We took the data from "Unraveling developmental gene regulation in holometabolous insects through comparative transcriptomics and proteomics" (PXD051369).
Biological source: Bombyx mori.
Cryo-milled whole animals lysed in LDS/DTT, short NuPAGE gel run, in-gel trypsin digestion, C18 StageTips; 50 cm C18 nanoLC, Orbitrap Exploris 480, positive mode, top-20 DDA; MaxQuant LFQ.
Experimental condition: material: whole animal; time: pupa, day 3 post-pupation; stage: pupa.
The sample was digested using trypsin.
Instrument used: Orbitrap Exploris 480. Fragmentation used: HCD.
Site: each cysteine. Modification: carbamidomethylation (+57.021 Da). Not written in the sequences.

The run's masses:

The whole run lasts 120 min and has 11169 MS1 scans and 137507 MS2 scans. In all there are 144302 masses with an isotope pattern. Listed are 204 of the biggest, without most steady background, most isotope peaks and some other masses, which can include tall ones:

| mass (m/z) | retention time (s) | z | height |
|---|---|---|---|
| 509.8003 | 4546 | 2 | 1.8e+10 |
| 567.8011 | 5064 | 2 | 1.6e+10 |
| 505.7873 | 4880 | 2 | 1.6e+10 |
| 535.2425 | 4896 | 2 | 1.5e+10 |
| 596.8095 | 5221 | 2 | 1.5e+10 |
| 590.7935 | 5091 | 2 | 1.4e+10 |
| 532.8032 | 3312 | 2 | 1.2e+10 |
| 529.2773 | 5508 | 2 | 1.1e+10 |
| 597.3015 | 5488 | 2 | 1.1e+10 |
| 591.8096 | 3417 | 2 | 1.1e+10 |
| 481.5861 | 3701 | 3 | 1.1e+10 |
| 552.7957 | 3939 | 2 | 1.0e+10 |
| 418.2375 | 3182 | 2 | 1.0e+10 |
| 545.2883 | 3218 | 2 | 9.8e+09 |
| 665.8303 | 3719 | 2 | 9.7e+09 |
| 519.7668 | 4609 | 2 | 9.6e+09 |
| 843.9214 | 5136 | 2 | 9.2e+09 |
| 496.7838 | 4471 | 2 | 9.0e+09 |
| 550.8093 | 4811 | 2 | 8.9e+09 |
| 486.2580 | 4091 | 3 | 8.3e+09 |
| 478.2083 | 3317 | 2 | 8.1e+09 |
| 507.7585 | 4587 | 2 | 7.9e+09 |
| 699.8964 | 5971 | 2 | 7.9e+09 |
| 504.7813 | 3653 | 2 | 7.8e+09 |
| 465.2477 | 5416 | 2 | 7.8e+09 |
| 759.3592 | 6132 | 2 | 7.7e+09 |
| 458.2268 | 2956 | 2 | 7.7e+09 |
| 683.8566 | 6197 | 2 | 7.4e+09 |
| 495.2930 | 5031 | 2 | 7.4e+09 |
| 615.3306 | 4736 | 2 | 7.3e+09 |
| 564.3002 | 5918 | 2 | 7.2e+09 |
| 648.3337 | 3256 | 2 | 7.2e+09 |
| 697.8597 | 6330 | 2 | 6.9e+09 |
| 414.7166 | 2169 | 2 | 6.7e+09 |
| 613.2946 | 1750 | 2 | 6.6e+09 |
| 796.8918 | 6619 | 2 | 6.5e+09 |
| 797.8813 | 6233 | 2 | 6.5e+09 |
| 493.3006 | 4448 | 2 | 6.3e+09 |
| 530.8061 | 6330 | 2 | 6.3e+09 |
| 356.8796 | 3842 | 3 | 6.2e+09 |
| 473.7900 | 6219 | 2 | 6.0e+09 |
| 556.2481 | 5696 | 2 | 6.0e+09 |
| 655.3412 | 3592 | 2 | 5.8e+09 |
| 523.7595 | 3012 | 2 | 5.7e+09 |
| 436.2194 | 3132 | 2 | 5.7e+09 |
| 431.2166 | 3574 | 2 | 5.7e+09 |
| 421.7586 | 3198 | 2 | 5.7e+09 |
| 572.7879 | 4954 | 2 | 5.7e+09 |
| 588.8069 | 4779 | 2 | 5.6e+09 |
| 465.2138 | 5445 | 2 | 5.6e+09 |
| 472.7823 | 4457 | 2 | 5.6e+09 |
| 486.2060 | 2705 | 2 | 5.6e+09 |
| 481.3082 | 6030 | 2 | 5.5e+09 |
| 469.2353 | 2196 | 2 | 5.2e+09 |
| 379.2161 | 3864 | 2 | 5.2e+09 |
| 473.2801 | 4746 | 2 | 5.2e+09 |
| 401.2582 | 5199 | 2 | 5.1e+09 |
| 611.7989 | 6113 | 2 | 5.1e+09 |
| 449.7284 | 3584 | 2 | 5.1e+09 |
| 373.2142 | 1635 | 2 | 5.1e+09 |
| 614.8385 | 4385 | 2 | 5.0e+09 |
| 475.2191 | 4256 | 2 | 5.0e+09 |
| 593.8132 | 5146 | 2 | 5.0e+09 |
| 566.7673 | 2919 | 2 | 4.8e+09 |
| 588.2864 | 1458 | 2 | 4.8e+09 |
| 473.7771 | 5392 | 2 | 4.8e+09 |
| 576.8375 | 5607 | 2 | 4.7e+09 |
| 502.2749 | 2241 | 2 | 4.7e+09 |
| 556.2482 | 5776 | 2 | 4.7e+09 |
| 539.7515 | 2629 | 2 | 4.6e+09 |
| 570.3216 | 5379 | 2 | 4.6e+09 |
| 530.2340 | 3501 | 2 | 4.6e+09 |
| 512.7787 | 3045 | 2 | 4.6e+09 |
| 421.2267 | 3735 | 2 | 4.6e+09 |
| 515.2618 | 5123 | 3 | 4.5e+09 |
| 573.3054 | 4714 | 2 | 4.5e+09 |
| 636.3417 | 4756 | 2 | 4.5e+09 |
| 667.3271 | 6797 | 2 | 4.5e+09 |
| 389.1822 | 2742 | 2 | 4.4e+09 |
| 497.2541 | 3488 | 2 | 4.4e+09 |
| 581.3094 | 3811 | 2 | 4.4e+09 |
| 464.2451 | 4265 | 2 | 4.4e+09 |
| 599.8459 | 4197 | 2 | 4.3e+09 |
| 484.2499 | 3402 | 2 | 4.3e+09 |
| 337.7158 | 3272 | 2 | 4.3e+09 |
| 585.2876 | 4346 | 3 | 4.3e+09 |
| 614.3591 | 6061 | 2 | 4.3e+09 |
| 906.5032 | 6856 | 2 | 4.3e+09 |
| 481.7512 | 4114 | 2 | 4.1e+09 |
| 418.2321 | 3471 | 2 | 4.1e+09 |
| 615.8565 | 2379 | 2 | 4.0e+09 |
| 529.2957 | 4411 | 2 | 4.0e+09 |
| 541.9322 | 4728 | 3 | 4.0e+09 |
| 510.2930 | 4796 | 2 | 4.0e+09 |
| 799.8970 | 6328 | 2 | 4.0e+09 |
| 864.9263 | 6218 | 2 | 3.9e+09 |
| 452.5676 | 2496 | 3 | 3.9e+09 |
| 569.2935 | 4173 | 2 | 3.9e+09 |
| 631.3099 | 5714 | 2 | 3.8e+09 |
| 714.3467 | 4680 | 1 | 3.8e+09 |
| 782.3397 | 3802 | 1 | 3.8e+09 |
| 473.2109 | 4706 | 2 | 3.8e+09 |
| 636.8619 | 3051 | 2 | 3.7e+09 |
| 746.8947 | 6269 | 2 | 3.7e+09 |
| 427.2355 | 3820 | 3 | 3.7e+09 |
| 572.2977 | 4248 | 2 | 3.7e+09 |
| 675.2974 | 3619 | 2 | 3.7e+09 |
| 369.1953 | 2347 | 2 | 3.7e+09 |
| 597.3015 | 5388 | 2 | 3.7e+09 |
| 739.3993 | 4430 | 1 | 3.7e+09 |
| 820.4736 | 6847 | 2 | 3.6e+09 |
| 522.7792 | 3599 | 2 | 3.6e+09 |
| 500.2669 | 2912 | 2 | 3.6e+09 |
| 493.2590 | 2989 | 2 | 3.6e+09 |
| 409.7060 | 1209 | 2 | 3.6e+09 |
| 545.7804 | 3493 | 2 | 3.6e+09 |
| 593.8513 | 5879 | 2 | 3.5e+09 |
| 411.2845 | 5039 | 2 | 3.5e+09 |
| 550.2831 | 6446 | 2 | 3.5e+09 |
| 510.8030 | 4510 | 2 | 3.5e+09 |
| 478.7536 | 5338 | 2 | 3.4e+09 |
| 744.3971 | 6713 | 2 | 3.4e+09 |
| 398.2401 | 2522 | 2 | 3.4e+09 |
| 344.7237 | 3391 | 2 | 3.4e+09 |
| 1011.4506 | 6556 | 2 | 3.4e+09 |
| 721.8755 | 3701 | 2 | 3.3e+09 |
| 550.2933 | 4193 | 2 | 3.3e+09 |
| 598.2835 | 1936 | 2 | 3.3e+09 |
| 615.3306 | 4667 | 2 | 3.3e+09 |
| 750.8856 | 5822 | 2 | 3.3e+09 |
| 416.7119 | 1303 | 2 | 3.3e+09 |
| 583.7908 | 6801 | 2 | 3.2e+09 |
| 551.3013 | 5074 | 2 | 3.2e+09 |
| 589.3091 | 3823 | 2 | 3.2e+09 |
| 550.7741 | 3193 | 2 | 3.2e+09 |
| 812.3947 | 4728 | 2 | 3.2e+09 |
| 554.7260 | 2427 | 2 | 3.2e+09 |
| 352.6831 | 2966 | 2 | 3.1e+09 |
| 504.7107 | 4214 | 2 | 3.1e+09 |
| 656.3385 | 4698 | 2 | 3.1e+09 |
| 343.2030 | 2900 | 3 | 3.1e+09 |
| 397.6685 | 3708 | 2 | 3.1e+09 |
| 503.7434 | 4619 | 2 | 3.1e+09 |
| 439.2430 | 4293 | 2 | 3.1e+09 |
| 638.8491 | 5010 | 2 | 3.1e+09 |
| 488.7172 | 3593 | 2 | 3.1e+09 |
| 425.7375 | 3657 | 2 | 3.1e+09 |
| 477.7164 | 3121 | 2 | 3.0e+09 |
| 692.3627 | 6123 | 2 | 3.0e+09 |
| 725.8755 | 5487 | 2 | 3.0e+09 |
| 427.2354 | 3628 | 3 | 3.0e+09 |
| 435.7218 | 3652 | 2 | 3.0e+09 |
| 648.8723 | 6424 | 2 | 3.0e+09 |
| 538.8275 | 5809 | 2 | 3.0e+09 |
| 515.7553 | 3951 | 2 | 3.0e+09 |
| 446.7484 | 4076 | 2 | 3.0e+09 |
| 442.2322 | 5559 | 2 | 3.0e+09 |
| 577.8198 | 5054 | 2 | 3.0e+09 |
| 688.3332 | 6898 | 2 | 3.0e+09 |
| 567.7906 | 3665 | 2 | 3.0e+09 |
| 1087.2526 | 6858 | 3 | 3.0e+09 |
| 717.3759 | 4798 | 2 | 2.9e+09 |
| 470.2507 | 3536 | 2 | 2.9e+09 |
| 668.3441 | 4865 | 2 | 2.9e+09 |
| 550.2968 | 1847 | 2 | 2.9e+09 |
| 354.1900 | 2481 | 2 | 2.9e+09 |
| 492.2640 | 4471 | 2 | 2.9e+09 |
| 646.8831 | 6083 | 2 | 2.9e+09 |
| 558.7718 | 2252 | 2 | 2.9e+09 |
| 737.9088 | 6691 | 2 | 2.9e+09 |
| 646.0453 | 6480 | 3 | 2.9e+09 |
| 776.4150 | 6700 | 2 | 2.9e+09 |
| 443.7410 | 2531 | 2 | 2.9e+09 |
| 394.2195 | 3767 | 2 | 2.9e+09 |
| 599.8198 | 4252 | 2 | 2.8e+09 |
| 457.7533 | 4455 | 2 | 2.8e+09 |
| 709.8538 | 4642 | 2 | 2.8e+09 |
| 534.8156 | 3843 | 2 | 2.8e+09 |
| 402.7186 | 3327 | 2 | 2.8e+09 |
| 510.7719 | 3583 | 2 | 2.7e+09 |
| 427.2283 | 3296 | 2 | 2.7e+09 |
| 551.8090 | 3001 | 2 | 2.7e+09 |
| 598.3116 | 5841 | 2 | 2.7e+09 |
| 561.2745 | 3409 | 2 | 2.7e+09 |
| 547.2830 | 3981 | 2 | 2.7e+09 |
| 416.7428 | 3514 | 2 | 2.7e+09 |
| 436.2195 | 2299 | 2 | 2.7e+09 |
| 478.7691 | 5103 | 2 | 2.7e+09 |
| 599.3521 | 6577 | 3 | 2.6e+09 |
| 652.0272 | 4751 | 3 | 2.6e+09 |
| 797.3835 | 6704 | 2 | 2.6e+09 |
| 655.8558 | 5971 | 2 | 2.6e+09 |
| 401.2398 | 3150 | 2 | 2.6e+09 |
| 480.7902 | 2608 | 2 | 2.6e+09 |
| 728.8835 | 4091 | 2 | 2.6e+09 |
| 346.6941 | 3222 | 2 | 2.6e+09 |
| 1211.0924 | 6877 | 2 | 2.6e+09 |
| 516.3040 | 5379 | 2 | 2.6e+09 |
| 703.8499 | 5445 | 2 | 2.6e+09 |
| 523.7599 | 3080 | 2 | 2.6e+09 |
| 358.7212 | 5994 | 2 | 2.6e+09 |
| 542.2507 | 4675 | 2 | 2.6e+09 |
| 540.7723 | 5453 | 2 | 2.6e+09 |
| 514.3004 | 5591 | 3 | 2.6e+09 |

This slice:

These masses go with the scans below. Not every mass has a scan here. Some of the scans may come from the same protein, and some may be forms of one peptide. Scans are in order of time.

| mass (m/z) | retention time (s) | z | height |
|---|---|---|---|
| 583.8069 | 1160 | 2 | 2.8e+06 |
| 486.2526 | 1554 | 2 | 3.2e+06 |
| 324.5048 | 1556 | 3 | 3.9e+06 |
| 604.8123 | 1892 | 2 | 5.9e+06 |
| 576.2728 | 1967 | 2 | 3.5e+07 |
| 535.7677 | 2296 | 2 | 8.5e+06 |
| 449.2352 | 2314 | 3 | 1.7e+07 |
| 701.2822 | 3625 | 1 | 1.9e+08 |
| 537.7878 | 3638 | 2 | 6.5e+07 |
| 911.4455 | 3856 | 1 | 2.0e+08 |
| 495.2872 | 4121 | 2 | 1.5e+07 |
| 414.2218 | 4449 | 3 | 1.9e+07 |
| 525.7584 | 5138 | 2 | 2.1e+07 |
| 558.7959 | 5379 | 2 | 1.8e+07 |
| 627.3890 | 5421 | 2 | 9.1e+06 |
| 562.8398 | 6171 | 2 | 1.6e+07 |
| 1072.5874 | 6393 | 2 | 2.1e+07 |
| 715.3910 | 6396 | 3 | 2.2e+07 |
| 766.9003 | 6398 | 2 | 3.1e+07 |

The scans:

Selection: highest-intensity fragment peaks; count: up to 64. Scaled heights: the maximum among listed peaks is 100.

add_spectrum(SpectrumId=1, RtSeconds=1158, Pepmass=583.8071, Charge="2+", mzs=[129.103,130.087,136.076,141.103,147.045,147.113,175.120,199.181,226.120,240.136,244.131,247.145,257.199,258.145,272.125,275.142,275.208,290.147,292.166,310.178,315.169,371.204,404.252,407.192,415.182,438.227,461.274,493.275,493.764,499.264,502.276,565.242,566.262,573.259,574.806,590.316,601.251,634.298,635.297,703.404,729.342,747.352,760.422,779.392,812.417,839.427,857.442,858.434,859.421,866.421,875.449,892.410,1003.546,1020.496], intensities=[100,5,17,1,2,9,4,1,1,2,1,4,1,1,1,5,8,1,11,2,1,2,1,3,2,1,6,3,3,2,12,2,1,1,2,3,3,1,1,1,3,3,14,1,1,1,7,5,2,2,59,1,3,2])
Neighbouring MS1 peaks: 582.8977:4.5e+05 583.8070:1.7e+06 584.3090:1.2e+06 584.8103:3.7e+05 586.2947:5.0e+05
Explained peaks:
* 129.103 = y1-H2O
* 130.087 = y1-NH3
* 136.076 = Y immonium
* 147.113 = y1
* 244.131 = internal KD
* 275.142 = b2-NH3
* 292.166 = b2
* 310.178 = y2
* 407.192 = b3
* 438.227 = y6^2
* 493.275 = y7-H2O^2
* 493.764 = y7-NH3^2
* 502.276 = y7^2
* 574.806 = precursor-H2O^2
* 760.422 = y5
* 839.427 = b6-H2O
* 857.442 = b6
* 858.434 = y6-NH3
* 875.449 = y6
* 1003.546 = y7
* 1020.496 = b7
Leading candidate: YKDRFFYK
Confidence: 0.75
Runners-up: something unlisted [0.25]
From: DUF7869 domain-containing protein (A0A8R2M1I4), if the peptide is right

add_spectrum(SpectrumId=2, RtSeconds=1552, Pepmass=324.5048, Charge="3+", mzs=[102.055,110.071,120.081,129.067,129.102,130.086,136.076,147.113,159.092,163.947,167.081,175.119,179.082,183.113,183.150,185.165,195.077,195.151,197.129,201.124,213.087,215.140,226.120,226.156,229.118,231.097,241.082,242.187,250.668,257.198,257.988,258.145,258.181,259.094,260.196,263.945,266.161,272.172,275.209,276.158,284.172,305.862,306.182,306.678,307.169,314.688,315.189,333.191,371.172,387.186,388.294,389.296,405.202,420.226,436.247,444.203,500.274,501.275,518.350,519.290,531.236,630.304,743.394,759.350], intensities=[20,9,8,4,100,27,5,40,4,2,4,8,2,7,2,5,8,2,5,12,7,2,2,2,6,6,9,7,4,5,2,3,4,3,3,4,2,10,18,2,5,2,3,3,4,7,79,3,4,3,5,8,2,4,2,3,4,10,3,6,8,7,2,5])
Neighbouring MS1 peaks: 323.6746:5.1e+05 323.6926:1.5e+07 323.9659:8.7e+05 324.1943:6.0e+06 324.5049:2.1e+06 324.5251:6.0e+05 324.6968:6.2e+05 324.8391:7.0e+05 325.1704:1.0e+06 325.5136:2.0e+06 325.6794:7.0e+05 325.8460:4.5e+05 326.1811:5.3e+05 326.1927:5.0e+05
Explained peaks:
* 102.055 = E immonium
* 110.071 = H immonium
* 129.102 = y1-H2O
* 130.086 = y1-NH3
* 147.113 = y1
* 185.165 = a2
* 195.151 = b2-H2O
* 266.161 = y2-H2O
* 284.172 = y2
* 371.172 = y6-H2O^2
* 444.203 = y3
* 531.236 = y4
* 630.304 = y5
* 759.350 = y6
Leading candidate: IVEVSCHK
Confidence: 0.99
From: Ubiquitin carboxyl-terminal hydrolase 7 (A0A8R2C6P0)

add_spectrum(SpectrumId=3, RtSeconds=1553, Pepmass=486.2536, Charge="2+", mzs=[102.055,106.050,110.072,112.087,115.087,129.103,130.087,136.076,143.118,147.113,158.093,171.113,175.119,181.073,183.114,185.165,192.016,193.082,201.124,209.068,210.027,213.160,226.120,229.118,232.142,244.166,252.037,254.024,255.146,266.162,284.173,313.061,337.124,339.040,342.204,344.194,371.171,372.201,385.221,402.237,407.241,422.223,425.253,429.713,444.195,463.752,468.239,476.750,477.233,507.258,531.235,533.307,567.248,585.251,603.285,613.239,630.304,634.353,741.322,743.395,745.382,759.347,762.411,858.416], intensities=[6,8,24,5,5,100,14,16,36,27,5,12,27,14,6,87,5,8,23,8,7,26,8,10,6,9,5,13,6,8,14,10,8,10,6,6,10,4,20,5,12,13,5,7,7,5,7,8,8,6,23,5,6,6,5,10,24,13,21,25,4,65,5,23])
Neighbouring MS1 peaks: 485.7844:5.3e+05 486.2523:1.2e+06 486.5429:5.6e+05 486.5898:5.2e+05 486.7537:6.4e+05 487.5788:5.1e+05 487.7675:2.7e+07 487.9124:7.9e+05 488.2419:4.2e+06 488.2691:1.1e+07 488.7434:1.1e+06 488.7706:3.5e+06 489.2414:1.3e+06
Same neutral mass as scan 2, in a different charge state and at about the same time. Shared peaks include that scan's y1, y2, y4, y5 and y6.
Explained peaks:
* 102.055 = E immonium
* 110.072 = H immonium
* 129.103 = y1-H2O
* 130.087 = y1-NH3
* 147.113 = y1
* 185.165 = a2
* 201.124 = internal VE-CO
* 213.160 = b2
* 229.118 = internal VE
* 266.162 = y2-H2O
* 284.173 = y2
* 342.204 = b3
* 371.171 = y6-H2O^2
* 429.713 = y7^2
* 531.235 = y4
* 630.304 = y5
* 759.347 = y6
* 858.416 = y7
Leading candidate: IVEVSCHK
Confidence: 0.99
From: Ubiquitin carboxyl-terminal hydrolase 7 (A0A8R2C6P0)

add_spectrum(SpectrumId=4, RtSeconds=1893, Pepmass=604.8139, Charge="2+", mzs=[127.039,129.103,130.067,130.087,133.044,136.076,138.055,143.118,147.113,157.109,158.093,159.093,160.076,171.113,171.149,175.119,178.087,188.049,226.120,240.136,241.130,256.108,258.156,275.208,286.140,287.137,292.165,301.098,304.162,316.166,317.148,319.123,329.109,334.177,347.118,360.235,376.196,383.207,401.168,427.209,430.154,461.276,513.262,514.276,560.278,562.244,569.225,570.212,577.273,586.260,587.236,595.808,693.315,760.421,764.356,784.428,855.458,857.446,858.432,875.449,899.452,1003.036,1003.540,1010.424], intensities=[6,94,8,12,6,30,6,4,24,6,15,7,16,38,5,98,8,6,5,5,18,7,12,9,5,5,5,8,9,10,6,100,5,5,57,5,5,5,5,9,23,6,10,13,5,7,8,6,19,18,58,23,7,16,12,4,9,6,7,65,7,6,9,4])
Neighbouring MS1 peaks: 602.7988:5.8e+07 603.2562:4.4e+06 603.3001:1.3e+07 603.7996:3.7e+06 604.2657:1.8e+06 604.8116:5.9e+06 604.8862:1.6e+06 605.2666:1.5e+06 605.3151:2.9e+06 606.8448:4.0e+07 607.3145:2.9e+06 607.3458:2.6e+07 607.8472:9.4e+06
Explained peaks:
* 129.103 = y1-H2O
* 130.087 = y1-NH3
* 136.076 = Y immonium
* 147.113 = y1
* 178.087 = a1
* 292.165 = y2-H2O
* 316.166 = b2-H2O
* 317.148 = b2-NH3
* 334.177 = b2
* 595.808 = precursor-H2O^2
* 760.421 = y5
* 857.446 = y6-H2O
* 858.432 = y6-NH3
* 875.449 = y6
* 899.452 = b6
* 1003.540 = y7
Leading candidate: (ac)-YKDRFFYK
Confidence: 0.75
Runners-up: something unlisted [0.25]
From: DUF7869 domain-containing protein (A0A8R2M1I4), if the peptide is right

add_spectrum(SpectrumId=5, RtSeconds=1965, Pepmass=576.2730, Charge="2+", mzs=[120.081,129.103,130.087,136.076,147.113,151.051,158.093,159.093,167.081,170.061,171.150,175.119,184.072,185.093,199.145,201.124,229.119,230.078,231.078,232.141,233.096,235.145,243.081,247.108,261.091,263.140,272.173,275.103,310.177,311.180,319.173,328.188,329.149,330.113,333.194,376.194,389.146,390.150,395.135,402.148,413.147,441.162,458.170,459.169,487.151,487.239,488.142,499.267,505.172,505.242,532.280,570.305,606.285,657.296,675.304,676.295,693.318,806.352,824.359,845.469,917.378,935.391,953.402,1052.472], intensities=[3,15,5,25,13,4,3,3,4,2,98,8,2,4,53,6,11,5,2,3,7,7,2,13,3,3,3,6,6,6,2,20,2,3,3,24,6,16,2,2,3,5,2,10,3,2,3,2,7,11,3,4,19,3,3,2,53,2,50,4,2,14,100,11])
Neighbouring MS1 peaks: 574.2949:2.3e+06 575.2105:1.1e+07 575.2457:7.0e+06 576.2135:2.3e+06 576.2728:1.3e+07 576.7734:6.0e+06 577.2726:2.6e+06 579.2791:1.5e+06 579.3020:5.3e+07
Explained peaks:
* 158.093 = y1-NH3
* 171.150 = a2
* 175.119 = y1
* 199.145 = b2
* 201.124 = internal VE-CO
* 229.119 = internal VE
* 232.141 = y2
* 233.096 = internal EM-CO
* 243.081 = internal EM-H2O
* 261.091 = internal EM
* 310.177 = b3-H2O
* 319.173 = y3
* 328.188 = b3
* 376.194 = y4
* 505.242 = y5
* 606.285 = y6
* 675.304 = y7-H2O
* 676.295 = y7-NH3
* 693.318 = y7
* 806.352 = y8-H2O
* 824.359 = y8
* 935.391 = y9-H2O
* 953.402 = y9
* 1052.472 = y10
Leading candidate: VVEMSTEGSGR
Confidence: 0.99
From: Ubiquitin carboxyl-terminal hydrolase 7 (A0A8R2C6P0)

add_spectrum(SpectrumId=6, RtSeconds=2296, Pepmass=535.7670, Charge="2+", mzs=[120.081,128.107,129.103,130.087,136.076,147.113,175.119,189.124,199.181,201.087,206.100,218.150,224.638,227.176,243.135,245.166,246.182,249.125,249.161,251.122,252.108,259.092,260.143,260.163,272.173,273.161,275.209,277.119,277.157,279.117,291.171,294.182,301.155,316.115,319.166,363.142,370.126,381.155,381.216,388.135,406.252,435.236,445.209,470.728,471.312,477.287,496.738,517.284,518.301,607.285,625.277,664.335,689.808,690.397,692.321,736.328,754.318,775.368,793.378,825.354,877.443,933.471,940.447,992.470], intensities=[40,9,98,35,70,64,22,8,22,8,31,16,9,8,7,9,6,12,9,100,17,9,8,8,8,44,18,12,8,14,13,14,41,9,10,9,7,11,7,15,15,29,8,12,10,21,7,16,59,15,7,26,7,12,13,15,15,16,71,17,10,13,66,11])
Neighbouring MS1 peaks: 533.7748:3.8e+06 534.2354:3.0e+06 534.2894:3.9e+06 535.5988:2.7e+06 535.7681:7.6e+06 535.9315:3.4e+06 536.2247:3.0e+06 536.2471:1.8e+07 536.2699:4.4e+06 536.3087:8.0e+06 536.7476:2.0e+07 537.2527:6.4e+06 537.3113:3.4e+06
Explained peaks:
* 120.081 = F immonium
* 129.103 = y1-H2O
* 130.087 = y1-NH3
* 147.113 = y1
* 246.182 = y2
* 252.108 = b2
* 363.142 = b3-H2O
* 381.155 = b3
* 625.277 = b5
* 754.318 = b6
* 825.354 = b7
* 933.471 = y8
Leading candidate: HNEPFEAVK
Confidence: 0.99
From: Ubiquitin carboxyl-terminal hydrolase 7 (A0A8R2C6P0)
Probable co-eluting peptide: MFEEEMKK [z=2] - y2 275.209, b2 279.117, y3 406.252, y5 664.335, y6 793.378, y7 940.447

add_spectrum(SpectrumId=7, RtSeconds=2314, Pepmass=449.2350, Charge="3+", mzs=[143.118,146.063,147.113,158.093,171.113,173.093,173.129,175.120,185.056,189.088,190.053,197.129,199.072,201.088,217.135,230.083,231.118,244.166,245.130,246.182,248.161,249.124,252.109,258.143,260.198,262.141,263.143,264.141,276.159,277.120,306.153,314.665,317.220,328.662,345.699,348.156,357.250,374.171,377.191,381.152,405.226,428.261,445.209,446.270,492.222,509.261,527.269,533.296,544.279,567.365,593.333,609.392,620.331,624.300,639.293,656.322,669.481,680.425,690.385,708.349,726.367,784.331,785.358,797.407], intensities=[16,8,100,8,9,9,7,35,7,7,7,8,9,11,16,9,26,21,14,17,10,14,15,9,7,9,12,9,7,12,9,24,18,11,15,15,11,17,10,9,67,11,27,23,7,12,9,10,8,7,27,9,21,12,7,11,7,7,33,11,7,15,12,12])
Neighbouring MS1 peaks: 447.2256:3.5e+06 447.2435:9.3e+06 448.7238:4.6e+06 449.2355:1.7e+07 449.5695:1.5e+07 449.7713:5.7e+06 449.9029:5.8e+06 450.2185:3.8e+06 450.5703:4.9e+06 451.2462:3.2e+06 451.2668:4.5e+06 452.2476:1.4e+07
Relative to scan 6, the neutral mass is about 275.16 Da heavier. The peaks in common include that scan's y1 and y2. Shifted by that mass: scan 6's b2 to 527.269 (b4 here), b3 to 656.322 (b5 here).
Explained peaks:
* 147.113 = y1
* 246.182 = y2
* 264.141 = b4^2
* 317.220 = y3
* 328.662 = b5^2
* 345.699 = y6^2
* 348.156 = internal FEA
* 374.171 = internal EPF
* 377.191 = b6^2
* 381.152 = internal HNE
* 445.209 = internal PFEA
* 509.261 = b4-H2O
* 527.269 = b4
* 544.279 = internal PFEAV
* 593.333 = y5
* 639.293 = b5-NH3
* 656.322 = b5
* 690.385 = y6
Leading candidate: FKHNEPFEAVK
Confidence: 0.99
From: Ubiquitin carboxyl-terminal hydrolase 7 (A0A8R2C6P0)

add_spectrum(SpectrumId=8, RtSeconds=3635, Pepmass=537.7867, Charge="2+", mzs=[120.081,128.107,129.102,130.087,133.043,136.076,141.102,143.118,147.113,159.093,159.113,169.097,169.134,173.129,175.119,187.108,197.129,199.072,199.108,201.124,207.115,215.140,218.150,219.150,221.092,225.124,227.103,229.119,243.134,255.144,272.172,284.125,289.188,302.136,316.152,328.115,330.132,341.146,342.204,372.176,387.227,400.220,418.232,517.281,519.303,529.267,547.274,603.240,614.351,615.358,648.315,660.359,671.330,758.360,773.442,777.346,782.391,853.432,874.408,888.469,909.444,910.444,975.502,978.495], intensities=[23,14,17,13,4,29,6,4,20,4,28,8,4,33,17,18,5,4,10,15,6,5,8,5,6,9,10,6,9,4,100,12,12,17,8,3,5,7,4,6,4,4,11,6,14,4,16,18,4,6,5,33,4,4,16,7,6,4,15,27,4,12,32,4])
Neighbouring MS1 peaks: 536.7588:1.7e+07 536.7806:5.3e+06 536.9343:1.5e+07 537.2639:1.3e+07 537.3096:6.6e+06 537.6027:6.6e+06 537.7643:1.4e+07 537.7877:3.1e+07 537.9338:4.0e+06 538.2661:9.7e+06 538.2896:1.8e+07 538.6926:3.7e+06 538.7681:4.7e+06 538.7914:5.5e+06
Explained peaks:
* 129.102 = y1-H2O
* 130.087 = y1-NH3
* 147.113 = y1
* 159.113 = a2
* 169.097 = b2-H2O
* 187.108 = b2
* 201.124 = y2-NH3
* 218.150 = y2
* 284.125 = b3-H2O
* 289.188 = y3
* 302.136 = b3
* 316.152 = internal SDI
* 330.132 = internal EEA
* 342.204 = internal DIL
* 372.176 = internal LEE
* 387.227 = y7^2
* 400.220 = y4-H2O
* 418.232 = y4
* 547.274 = y5
* 660.359 = y6
* 773.442 = y7
* 888.469 = y8
* 975.502 = y9
Leading candidate: VSDILEEAAK
Confidence: 0.99
From: Ubiquitin carboxyl-terminal hydrolase 7 (A0A8R2C6P0)

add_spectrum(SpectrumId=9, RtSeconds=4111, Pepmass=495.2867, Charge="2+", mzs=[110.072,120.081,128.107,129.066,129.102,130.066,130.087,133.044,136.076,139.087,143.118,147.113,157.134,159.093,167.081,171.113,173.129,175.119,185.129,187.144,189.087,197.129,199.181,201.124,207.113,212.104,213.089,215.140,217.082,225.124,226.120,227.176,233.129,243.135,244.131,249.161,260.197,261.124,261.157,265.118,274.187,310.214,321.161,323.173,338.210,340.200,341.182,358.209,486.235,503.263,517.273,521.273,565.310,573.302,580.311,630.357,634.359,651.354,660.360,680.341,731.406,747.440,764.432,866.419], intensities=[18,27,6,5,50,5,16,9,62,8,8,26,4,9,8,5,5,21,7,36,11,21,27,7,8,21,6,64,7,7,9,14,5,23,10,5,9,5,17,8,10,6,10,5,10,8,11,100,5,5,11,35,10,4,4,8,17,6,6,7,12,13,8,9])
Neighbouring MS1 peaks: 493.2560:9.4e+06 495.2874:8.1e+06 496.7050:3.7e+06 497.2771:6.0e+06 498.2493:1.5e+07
Explained peaks:
* 129.102 = y1-H2O
* 130.087 = y1-NH3
* 136.076 = Y immonium
* 147.113 = y1
* 199.181 = internal LI-CO
* 212.104 = internal PN
* 215.140 = a2
* 225.124 = b2-H2O
* 227.176 = internal LI
* 233.129 = internal YP-CO
* 243.135 = b2
* 244.131 = y2-NH3
* 261.124 = internal YP
* 261.157 = y2
* 338.210 = b3-H2O
* 340.200 = y3-H2O
* 341.182 = y3-NH3
* 358.209 = y3
* 503.263 = y4-H2O
* 521.273 = y4
* 634.359 = y5
* 747.440 = y6
Leading candidate: ELILYPNK
Confidence: 0.99
From: Ubiquitin carboxyl-terminal hydrolase 7 (A0A8R2C6P0)

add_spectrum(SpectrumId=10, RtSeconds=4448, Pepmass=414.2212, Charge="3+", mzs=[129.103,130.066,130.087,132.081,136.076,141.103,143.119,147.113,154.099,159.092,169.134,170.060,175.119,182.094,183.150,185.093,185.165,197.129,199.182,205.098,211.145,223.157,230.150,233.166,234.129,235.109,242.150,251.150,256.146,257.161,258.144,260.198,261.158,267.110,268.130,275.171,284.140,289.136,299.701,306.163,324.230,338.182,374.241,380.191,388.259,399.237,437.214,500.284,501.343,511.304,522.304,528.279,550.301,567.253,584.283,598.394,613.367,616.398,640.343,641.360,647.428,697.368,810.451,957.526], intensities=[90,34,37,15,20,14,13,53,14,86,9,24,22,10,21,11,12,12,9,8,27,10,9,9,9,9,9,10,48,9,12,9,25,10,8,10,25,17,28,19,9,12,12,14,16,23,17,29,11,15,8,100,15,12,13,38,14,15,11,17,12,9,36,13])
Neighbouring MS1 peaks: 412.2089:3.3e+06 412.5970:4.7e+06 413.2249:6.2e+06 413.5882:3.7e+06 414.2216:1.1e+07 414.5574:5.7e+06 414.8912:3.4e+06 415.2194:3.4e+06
Explained peaks:
* 129.103 = y1-H2O
* 130.087 = y1-NH3
* 147.113 = y1
* 159.092 = W immonium
* 256.146 = a2
* 261.158 = y2
* 284.140 = b2
* 374.241 = y3
* 380.191 = internal LEH
* 437.214 = internal GLEH
* 511.304 = y4
* 640.343 = y5
* 810.451 = y7
* 957.526 = y8
Leading candidate: PWFGLEHINK
Confidence: 0.98
From: Ubiquitin carboxyl-terminal hydrolase 7 (A0A8R2C6P0)

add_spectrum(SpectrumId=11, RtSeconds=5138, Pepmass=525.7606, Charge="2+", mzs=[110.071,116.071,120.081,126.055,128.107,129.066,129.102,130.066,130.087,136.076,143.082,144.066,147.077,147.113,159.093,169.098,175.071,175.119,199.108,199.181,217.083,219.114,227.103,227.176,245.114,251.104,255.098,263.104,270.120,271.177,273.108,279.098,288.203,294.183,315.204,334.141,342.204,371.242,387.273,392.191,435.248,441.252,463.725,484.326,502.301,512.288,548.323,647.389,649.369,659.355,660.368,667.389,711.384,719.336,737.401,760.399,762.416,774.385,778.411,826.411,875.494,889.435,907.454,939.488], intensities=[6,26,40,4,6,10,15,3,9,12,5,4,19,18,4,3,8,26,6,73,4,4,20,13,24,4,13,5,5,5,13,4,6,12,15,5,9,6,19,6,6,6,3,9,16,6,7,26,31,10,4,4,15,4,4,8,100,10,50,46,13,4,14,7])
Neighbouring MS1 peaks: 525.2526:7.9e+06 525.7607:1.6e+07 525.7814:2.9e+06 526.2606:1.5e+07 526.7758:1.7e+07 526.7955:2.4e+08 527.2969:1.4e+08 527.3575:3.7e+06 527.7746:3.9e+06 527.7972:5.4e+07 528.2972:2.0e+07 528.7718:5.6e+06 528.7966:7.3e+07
Explained peaks: nothing assigned
Leading candidate: no confident match

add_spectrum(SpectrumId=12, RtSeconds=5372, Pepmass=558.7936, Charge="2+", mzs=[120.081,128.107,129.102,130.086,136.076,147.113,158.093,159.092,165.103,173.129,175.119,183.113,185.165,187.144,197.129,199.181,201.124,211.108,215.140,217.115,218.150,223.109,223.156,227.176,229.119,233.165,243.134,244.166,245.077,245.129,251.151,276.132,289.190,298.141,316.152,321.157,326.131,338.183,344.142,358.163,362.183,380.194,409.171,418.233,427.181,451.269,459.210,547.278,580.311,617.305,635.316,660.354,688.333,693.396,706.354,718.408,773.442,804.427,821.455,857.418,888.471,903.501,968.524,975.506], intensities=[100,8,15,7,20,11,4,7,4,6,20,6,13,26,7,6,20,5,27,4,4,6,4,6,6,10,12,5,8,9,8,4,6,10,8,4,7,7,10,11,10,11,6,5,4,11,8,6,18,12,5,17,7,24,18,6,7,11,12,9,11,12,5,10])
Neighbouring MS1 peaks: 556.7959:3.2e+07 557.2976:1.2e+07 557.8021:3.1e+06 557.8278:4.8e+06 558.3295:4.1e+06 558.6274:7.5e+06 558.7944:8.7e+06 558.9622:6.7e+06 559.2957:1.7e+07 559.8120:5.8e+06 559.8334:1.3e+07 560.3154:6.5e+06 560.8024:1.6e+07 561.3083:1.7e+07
Relative to scan 8, this peptide measures about 42.01 Da heavier. Shared peaks include that scan's y2, y3, y4, y5, y6, y7, y8 and y9. Shifted by that mass: scan 8's b2 to 229.119, b3 to 344.142.
Explained peaks:
* 129.102 = y1-H2O
* 130.086 = y1-NH3
* 147.113 = y1
* 201.124 = a2
* 211.108 = b2-H2O
* 218.150 = y2
* 229.119 = b2
* 289.190 = y3
* 316.152 = a3
* 326.131 = b3-H2O
* 344.142 = b3
* 418.233 = y4
* 547.278 = y5
* 660.354 = y6
* 773.442 = y7
* 888.471 = y8
* 975.506 = y9
Leading candidate: (ac)-VSDILEEAAK
Confidence: 0.85
Runners-up: something unlisted [0.15]
From: Ubiquitin carboxyl-terminal hydrolase 7 (A0A8R2C6P0)

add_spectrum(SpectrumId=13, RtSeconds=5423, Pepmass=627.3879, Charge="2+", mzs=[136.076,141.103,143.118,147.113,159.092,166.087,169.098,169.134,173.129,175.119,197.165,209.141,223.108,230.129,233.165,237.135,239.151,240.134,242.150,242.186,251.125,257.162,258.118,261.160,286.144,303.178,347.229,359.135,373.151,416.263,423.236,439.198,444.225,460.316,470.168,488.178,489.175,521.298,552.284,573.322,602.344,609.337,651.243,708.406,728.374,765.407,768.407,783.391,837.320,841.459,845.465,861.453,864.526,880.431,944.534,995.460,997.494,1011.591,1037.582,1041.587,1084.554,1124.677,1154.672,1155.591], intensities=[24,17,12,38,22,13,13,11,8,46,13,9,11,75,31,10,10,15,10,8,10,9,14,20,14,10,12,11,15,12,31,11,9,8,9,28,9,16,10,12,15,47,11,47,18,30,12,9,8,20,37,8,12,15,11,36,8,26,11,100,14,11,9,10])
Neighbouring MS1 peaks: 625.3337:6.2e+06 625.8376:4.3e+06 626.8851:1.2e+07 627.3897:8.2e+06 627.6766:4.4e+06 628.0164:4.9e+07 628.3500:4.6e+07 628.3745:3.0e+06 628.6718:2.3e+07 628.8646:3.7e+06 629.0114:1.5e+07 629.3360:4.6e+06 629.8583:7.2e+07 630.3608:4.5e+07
Explained peaks:
* 136.076 = Y immonium
* 147.113 = y1
* 242.186 = b2
* 347.229 = y3
* 460.316 = y4
* 864.526 = y7
* 1011.591 = y8
* 1124.677 = y9
Leading candidate: KLFYQILSIK at M+1
Confidence: 0.80
Runners-up: something unlisted [0.20]
From: Ubiquitin carboxyl-terminal hydrolase 7 (A0A8R2C6P0), if the peptide is right

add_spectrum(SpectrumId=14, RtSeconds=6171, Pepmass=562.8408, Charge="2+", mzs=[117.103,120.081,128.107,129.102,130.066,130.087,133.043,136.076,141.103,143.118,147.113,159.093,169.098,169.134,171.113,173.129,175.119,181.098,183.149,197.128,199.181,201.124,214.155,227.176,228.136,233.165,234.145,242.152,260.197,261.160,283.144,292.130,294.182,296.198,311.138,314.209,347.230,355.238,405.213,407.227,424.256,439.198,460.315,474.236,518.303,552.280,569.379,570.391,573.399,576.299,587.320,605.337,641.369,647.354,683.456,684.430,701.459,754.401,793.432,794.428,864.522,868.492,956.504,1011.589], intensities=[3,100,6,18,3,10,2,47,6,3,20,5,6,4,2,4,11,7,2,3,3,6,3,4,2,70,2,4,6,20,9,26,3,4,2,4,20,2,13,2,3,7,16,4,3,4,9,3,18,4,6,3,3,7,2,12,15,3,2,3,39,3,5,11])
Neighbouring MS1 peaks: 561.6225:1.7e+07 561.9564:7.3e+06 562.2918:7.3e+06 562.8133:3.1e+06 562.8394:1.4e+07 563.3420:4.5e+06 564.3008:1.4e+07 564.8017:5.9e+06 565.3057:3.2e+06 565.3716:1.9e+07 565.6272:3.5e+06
Explained peaks:
* 120.081 = F immonium
* 129.102 = y1-H2O
* 130.087 = y1-NH3
* 136.076 = Y immonium
* 147.113 = y1
* 173.129 = internal LS-CO
* 199.181 = internal IL-CO
* 201.124 = internal LS
* 214.155 = internal QI-CO
* 227.176 = internal IL
* 233.165 = a2
* 242.152 = internal QI
* 260.197 = y2
* 261.160 = b2
* 283.144 = internal FY-CO
* 292.130 = internal YQ
* 296.198 = internal ILS-H2O
* 311.138 = internal FY
* 314.209 = internal ILS
* 347.230 = y3
* 355.238 = internal QIL
* 405.213 = internal YQI
* 424.256 = y7-NH3^2
* 439.198 = internal FYQ
* 460.315 = y4
* 552.280 = b4
* 573.399 = y5
* 647.354 = b5-H2O
* 684.430 = y6-NH3
* 701.459 = y6
* 864.522 = y7
* 1011.589 = y8
Leading candidate: LFYQILSIK
Confidence: 0.99
From: Ubiquitin carboxyl-terminal hydrolase 7 (A0A8R2C6P0)

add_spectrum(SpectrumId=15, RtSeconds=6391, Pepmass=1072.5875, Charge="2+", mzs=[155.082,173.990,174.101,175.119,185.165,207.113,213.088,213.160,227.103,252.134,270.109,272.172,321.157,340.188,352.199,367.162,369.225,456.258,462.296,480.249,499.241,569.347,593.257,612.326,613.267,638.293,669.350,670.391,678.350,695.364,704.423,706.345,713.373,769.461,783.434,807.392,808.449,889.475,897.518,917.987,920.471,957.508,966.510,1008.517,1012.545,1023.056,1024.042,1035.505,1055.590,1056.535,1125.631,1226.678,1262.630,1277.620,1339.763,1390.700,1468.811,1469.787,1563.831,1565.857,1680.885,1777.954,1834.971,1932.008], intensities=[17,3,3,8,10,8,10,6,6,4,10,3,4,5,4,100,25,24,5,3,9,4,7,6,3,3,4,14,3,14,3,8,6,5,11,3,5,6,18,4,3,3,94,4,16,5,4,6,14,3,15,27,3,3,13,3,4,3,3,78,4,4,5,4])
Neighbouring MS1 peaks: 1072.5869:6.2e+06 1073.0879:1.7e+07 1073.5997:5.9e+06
Explained peaks:
* 155.082 = internal PG
* 175.119 = y1
* 185.165 = a2
* 213.088 = internal PD
* 213.160 = b2
* 227.103 = internal PE
* 252.134 = internal PGP
* 270.109 = internal GPD
* 272.172 = y2
* 340.188 = internal PEL
* 352.199 = y3-NH3
* 367.162 = internal PGPD
* 369.225 = y3
* 456.258 = y4
* 569.347 = y5
* 593.257 = internal PGPDPE
* 669.350 = internal PELTLD
* 670.391 = y6
* 769.461 = y7
* 783.434 = y14^2
* 889.475 = y16^2
* 897.518 = y8
* 917.987 = y17^2
* 957.508 = y18-H2O^2
* 966.510 = y18^2
* 1012.545 = y9
* 1023.056 = y19^2
* 1125.631 = y10
* 1226.678 = y11
* 1339.763 = y12
* 1468.811 = y13
* 1565.857 = y14
* 1680.885 = y15
* 1777.954 = y16
* 1834.971 = y17
* 1932.008 = y18
Leading candidate: VLPGPDPELTLDQVTISPPR
Confidence: 0.99
From: Ubiquitin carboxyl-terminal hydrolase 7 (A0A8R2C6P0)

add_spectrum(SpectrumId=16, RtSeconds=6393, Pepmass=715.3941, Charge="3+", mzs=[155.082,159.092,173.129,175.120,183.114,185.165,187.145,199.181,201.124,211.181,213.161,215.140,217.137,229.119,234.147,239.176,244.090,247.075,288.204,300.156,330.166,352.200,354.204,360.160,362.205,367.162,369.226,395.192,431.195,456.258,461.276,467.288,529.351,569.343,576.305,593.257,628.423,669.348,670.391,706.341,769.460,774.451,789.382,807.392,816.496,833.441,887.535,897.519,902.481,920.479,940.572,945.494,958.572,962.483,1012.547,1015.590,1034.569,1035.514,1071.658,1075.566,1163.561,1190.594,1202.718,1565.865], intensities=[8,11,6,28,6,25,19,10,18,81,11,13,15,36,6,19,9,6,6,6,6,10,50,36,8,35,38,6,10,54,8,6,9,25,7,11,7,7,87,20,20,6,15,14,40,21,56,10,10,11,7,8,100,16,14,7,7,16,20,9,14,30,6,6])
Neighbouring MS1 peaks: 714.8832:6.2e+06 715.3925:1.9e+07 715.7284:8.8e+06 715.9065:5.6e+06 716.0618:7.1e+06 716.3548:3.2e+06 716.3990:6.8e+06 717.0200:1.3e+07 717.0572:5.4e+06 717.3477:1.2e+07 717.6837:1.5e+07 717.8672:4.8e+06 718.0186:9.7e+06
The same neutral mass as scan 15, at another charge and at about the same time. Shared peaks include that scan's y3, y4, y5, y6, y7, y8, y9 and y14.
Explained peaks:
* 175.120 = y1
* 185.165 = a2
* 213.161 = b2
* 330.166 = internal TLD
* 352.200 = y3-NH3
* 367.162 = internal PGPD
* 369.226 = y3
* 456.258 = y4
* 569.343 = y5
* 593.257 = internal PGPDPE
* 669.348 = internal PELTLD
* 670.391 = y6
* 769.460 = y7
* 897.519 = y8
* 1012.547 = y9
* 1565.865 = y14
Leading candidate: VLPGPDPELTLDQVTISPPR
Confidence: 0.99
From: Ubiquitin carboxyl-terminal hydrolase 7 (A0A8R2C6P0)

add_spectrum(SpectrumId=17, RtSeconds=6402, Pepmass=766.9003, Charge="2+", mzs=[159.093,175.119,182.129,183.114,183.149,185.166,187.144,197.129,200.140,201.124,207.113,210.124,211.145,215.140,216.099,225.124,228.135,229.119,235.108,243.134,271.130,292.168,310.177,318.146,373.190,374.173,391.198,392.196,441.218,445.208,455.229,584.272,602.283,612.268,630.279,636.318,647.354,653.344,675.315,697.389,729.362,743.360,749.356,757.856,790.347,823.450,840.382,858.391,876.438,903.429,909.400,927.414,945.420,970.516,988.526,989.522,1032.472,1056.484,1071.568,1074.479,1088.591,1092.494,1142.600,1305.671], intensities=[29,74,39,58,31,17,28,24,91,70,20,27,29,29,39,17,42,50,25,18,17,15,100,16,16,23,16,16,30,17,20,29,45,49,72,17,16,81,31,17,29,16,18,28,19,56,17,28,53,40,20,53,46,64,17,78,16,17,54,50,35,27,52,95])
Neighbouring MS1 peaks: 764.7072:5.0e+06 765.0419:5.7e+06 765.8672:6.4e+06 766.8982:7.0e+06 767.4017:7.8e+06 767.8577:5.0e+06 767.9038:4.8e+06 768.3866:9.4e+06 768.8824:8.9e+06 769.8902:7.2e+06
Explained peaks:
* 175.119 = y1
* 200.140 = a2
* 210.124 = b2-H2O
* 228.135 = b2
* 373.190 = b3-H2O
* 374.173 = b3-NH3
* 391.198 = b3
* 392.196 = y3-NH3
* 445.208 = b4-NH3
* 636.318 = y5-NH3
* 653.344 = y5
* 749.356 = b7-H2O
* 823.450 = y7
* 970.516 = y8
* 1071.568 = y9
* 1142.600 = y10
* 1305.671 = y11
Leading candidate: QVYATFGIPFYAR
Confidence: 0.99
From: Ubiquitin carboxyl-terminal hydrolase 7 (A0A8R2C6P0)

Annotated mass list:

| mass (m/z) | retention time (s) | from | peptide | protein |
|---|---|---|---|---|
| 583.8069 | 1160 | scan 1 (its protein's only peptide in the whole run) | YKDRFFYK (uncertain) | DUF7869 domain-containing protein (A0A8R2M1I4), if the peptide is right (rests on one peptide) |
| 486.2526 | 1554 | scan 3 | IVEVSCHK | Ubiquitin carboxyl-terminal hydrolase 7 (A0A8R2C6P0) |
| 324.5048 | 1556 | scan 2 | IVEVSCHK | Ubiquitin carboxyl-terminal hydrolase 7 (A0A8R2C6P0) |
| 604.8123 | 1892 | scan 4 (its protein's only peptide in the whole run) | (ac)-YKDRFFYK (uncertain) | DUF7869 domain-containing protein (A0A8R2M1I4), if the peptide is right (rests on one peptide) |
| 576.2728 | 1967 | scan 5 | VVEMSTEGSGR | Ubiquitin carboxyl-terminal hydrolase 7 (A0A8R2C6P0) |
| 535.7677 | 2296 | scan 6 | HNEPFEAVK | Ubiquitin carboxyl-terminal hydrolase 7 (A0A8R2C6P0) |
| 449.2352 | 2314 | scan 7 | FKHNEPFEAVK | Ubiquitin carboxyl-terminal hydrolase 7 (A0A8R2C6P0) |
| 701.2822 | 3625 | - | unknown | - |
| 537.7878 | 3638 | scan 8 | VSDILEEAAK | Ubiquitin carboxyl-terminal hydrolase 7 (A0A8R2C6P0) |
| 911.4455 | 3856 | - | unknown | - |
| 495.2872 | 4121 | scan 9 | ELILYPNK | Ubiquitin carboxyl-terminal hydrolase 7 (A0A8R2C6P0) |
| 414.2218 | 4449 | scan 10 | PWFGLEHINK | Ubiquitin carboxyl-terminal hydrolase 7 (A0A8R2C6P0) |
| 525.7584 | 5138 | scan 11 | unknown | - |
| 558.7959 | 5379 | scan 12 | (ac)-VSDILEEAAK | Ubiquitin carboxyl-terminal hydrolase 7 (A0A8R2C6P0) |
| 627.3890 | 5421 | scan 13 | KLFYQILSIK at M+1 (uncertain) | Ubiquitin carboxyl-terminal hydrolase 7 (A0A8R2C6P0), if the peptide is right |
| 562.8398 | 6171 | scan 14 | LFYQILSIK | Ubiquitin carboxyl-terminal hydrolase 7 (A0A8R2C6P0) |
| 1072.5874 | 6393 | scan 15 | VLPGPDPELTLDQVTISPPR | Ubiquitin carboxyl-terminal hydrolase 7 (A0A8R2C6P0) |
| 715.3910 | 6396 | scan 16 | VLPGPDPELTLDQVTISPPR | Ubiquitin carboxyl-terminal hydrolase 7 (A0A8R2C6P0) |
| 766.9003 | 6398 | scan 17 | QVYATFGIPFYAR | Ubiquitin carboxyl-terminal hydrolase 7 (A0A8R2C6P0) |

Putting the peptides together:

- Scans 2, 3, 5, 6, 7, 8, 9, 10, 12, 14, 15, 16 and 17: 10 peptides of Ubiquitin carboxyl-terminal hydrolase 7 (A0A8R2C6P0). These scans cover residues 891-899, 923-930, 934-954, 957-984, 1013-1036 and 1094-1103 of its 1121 residues. Scan 13 may belong here too.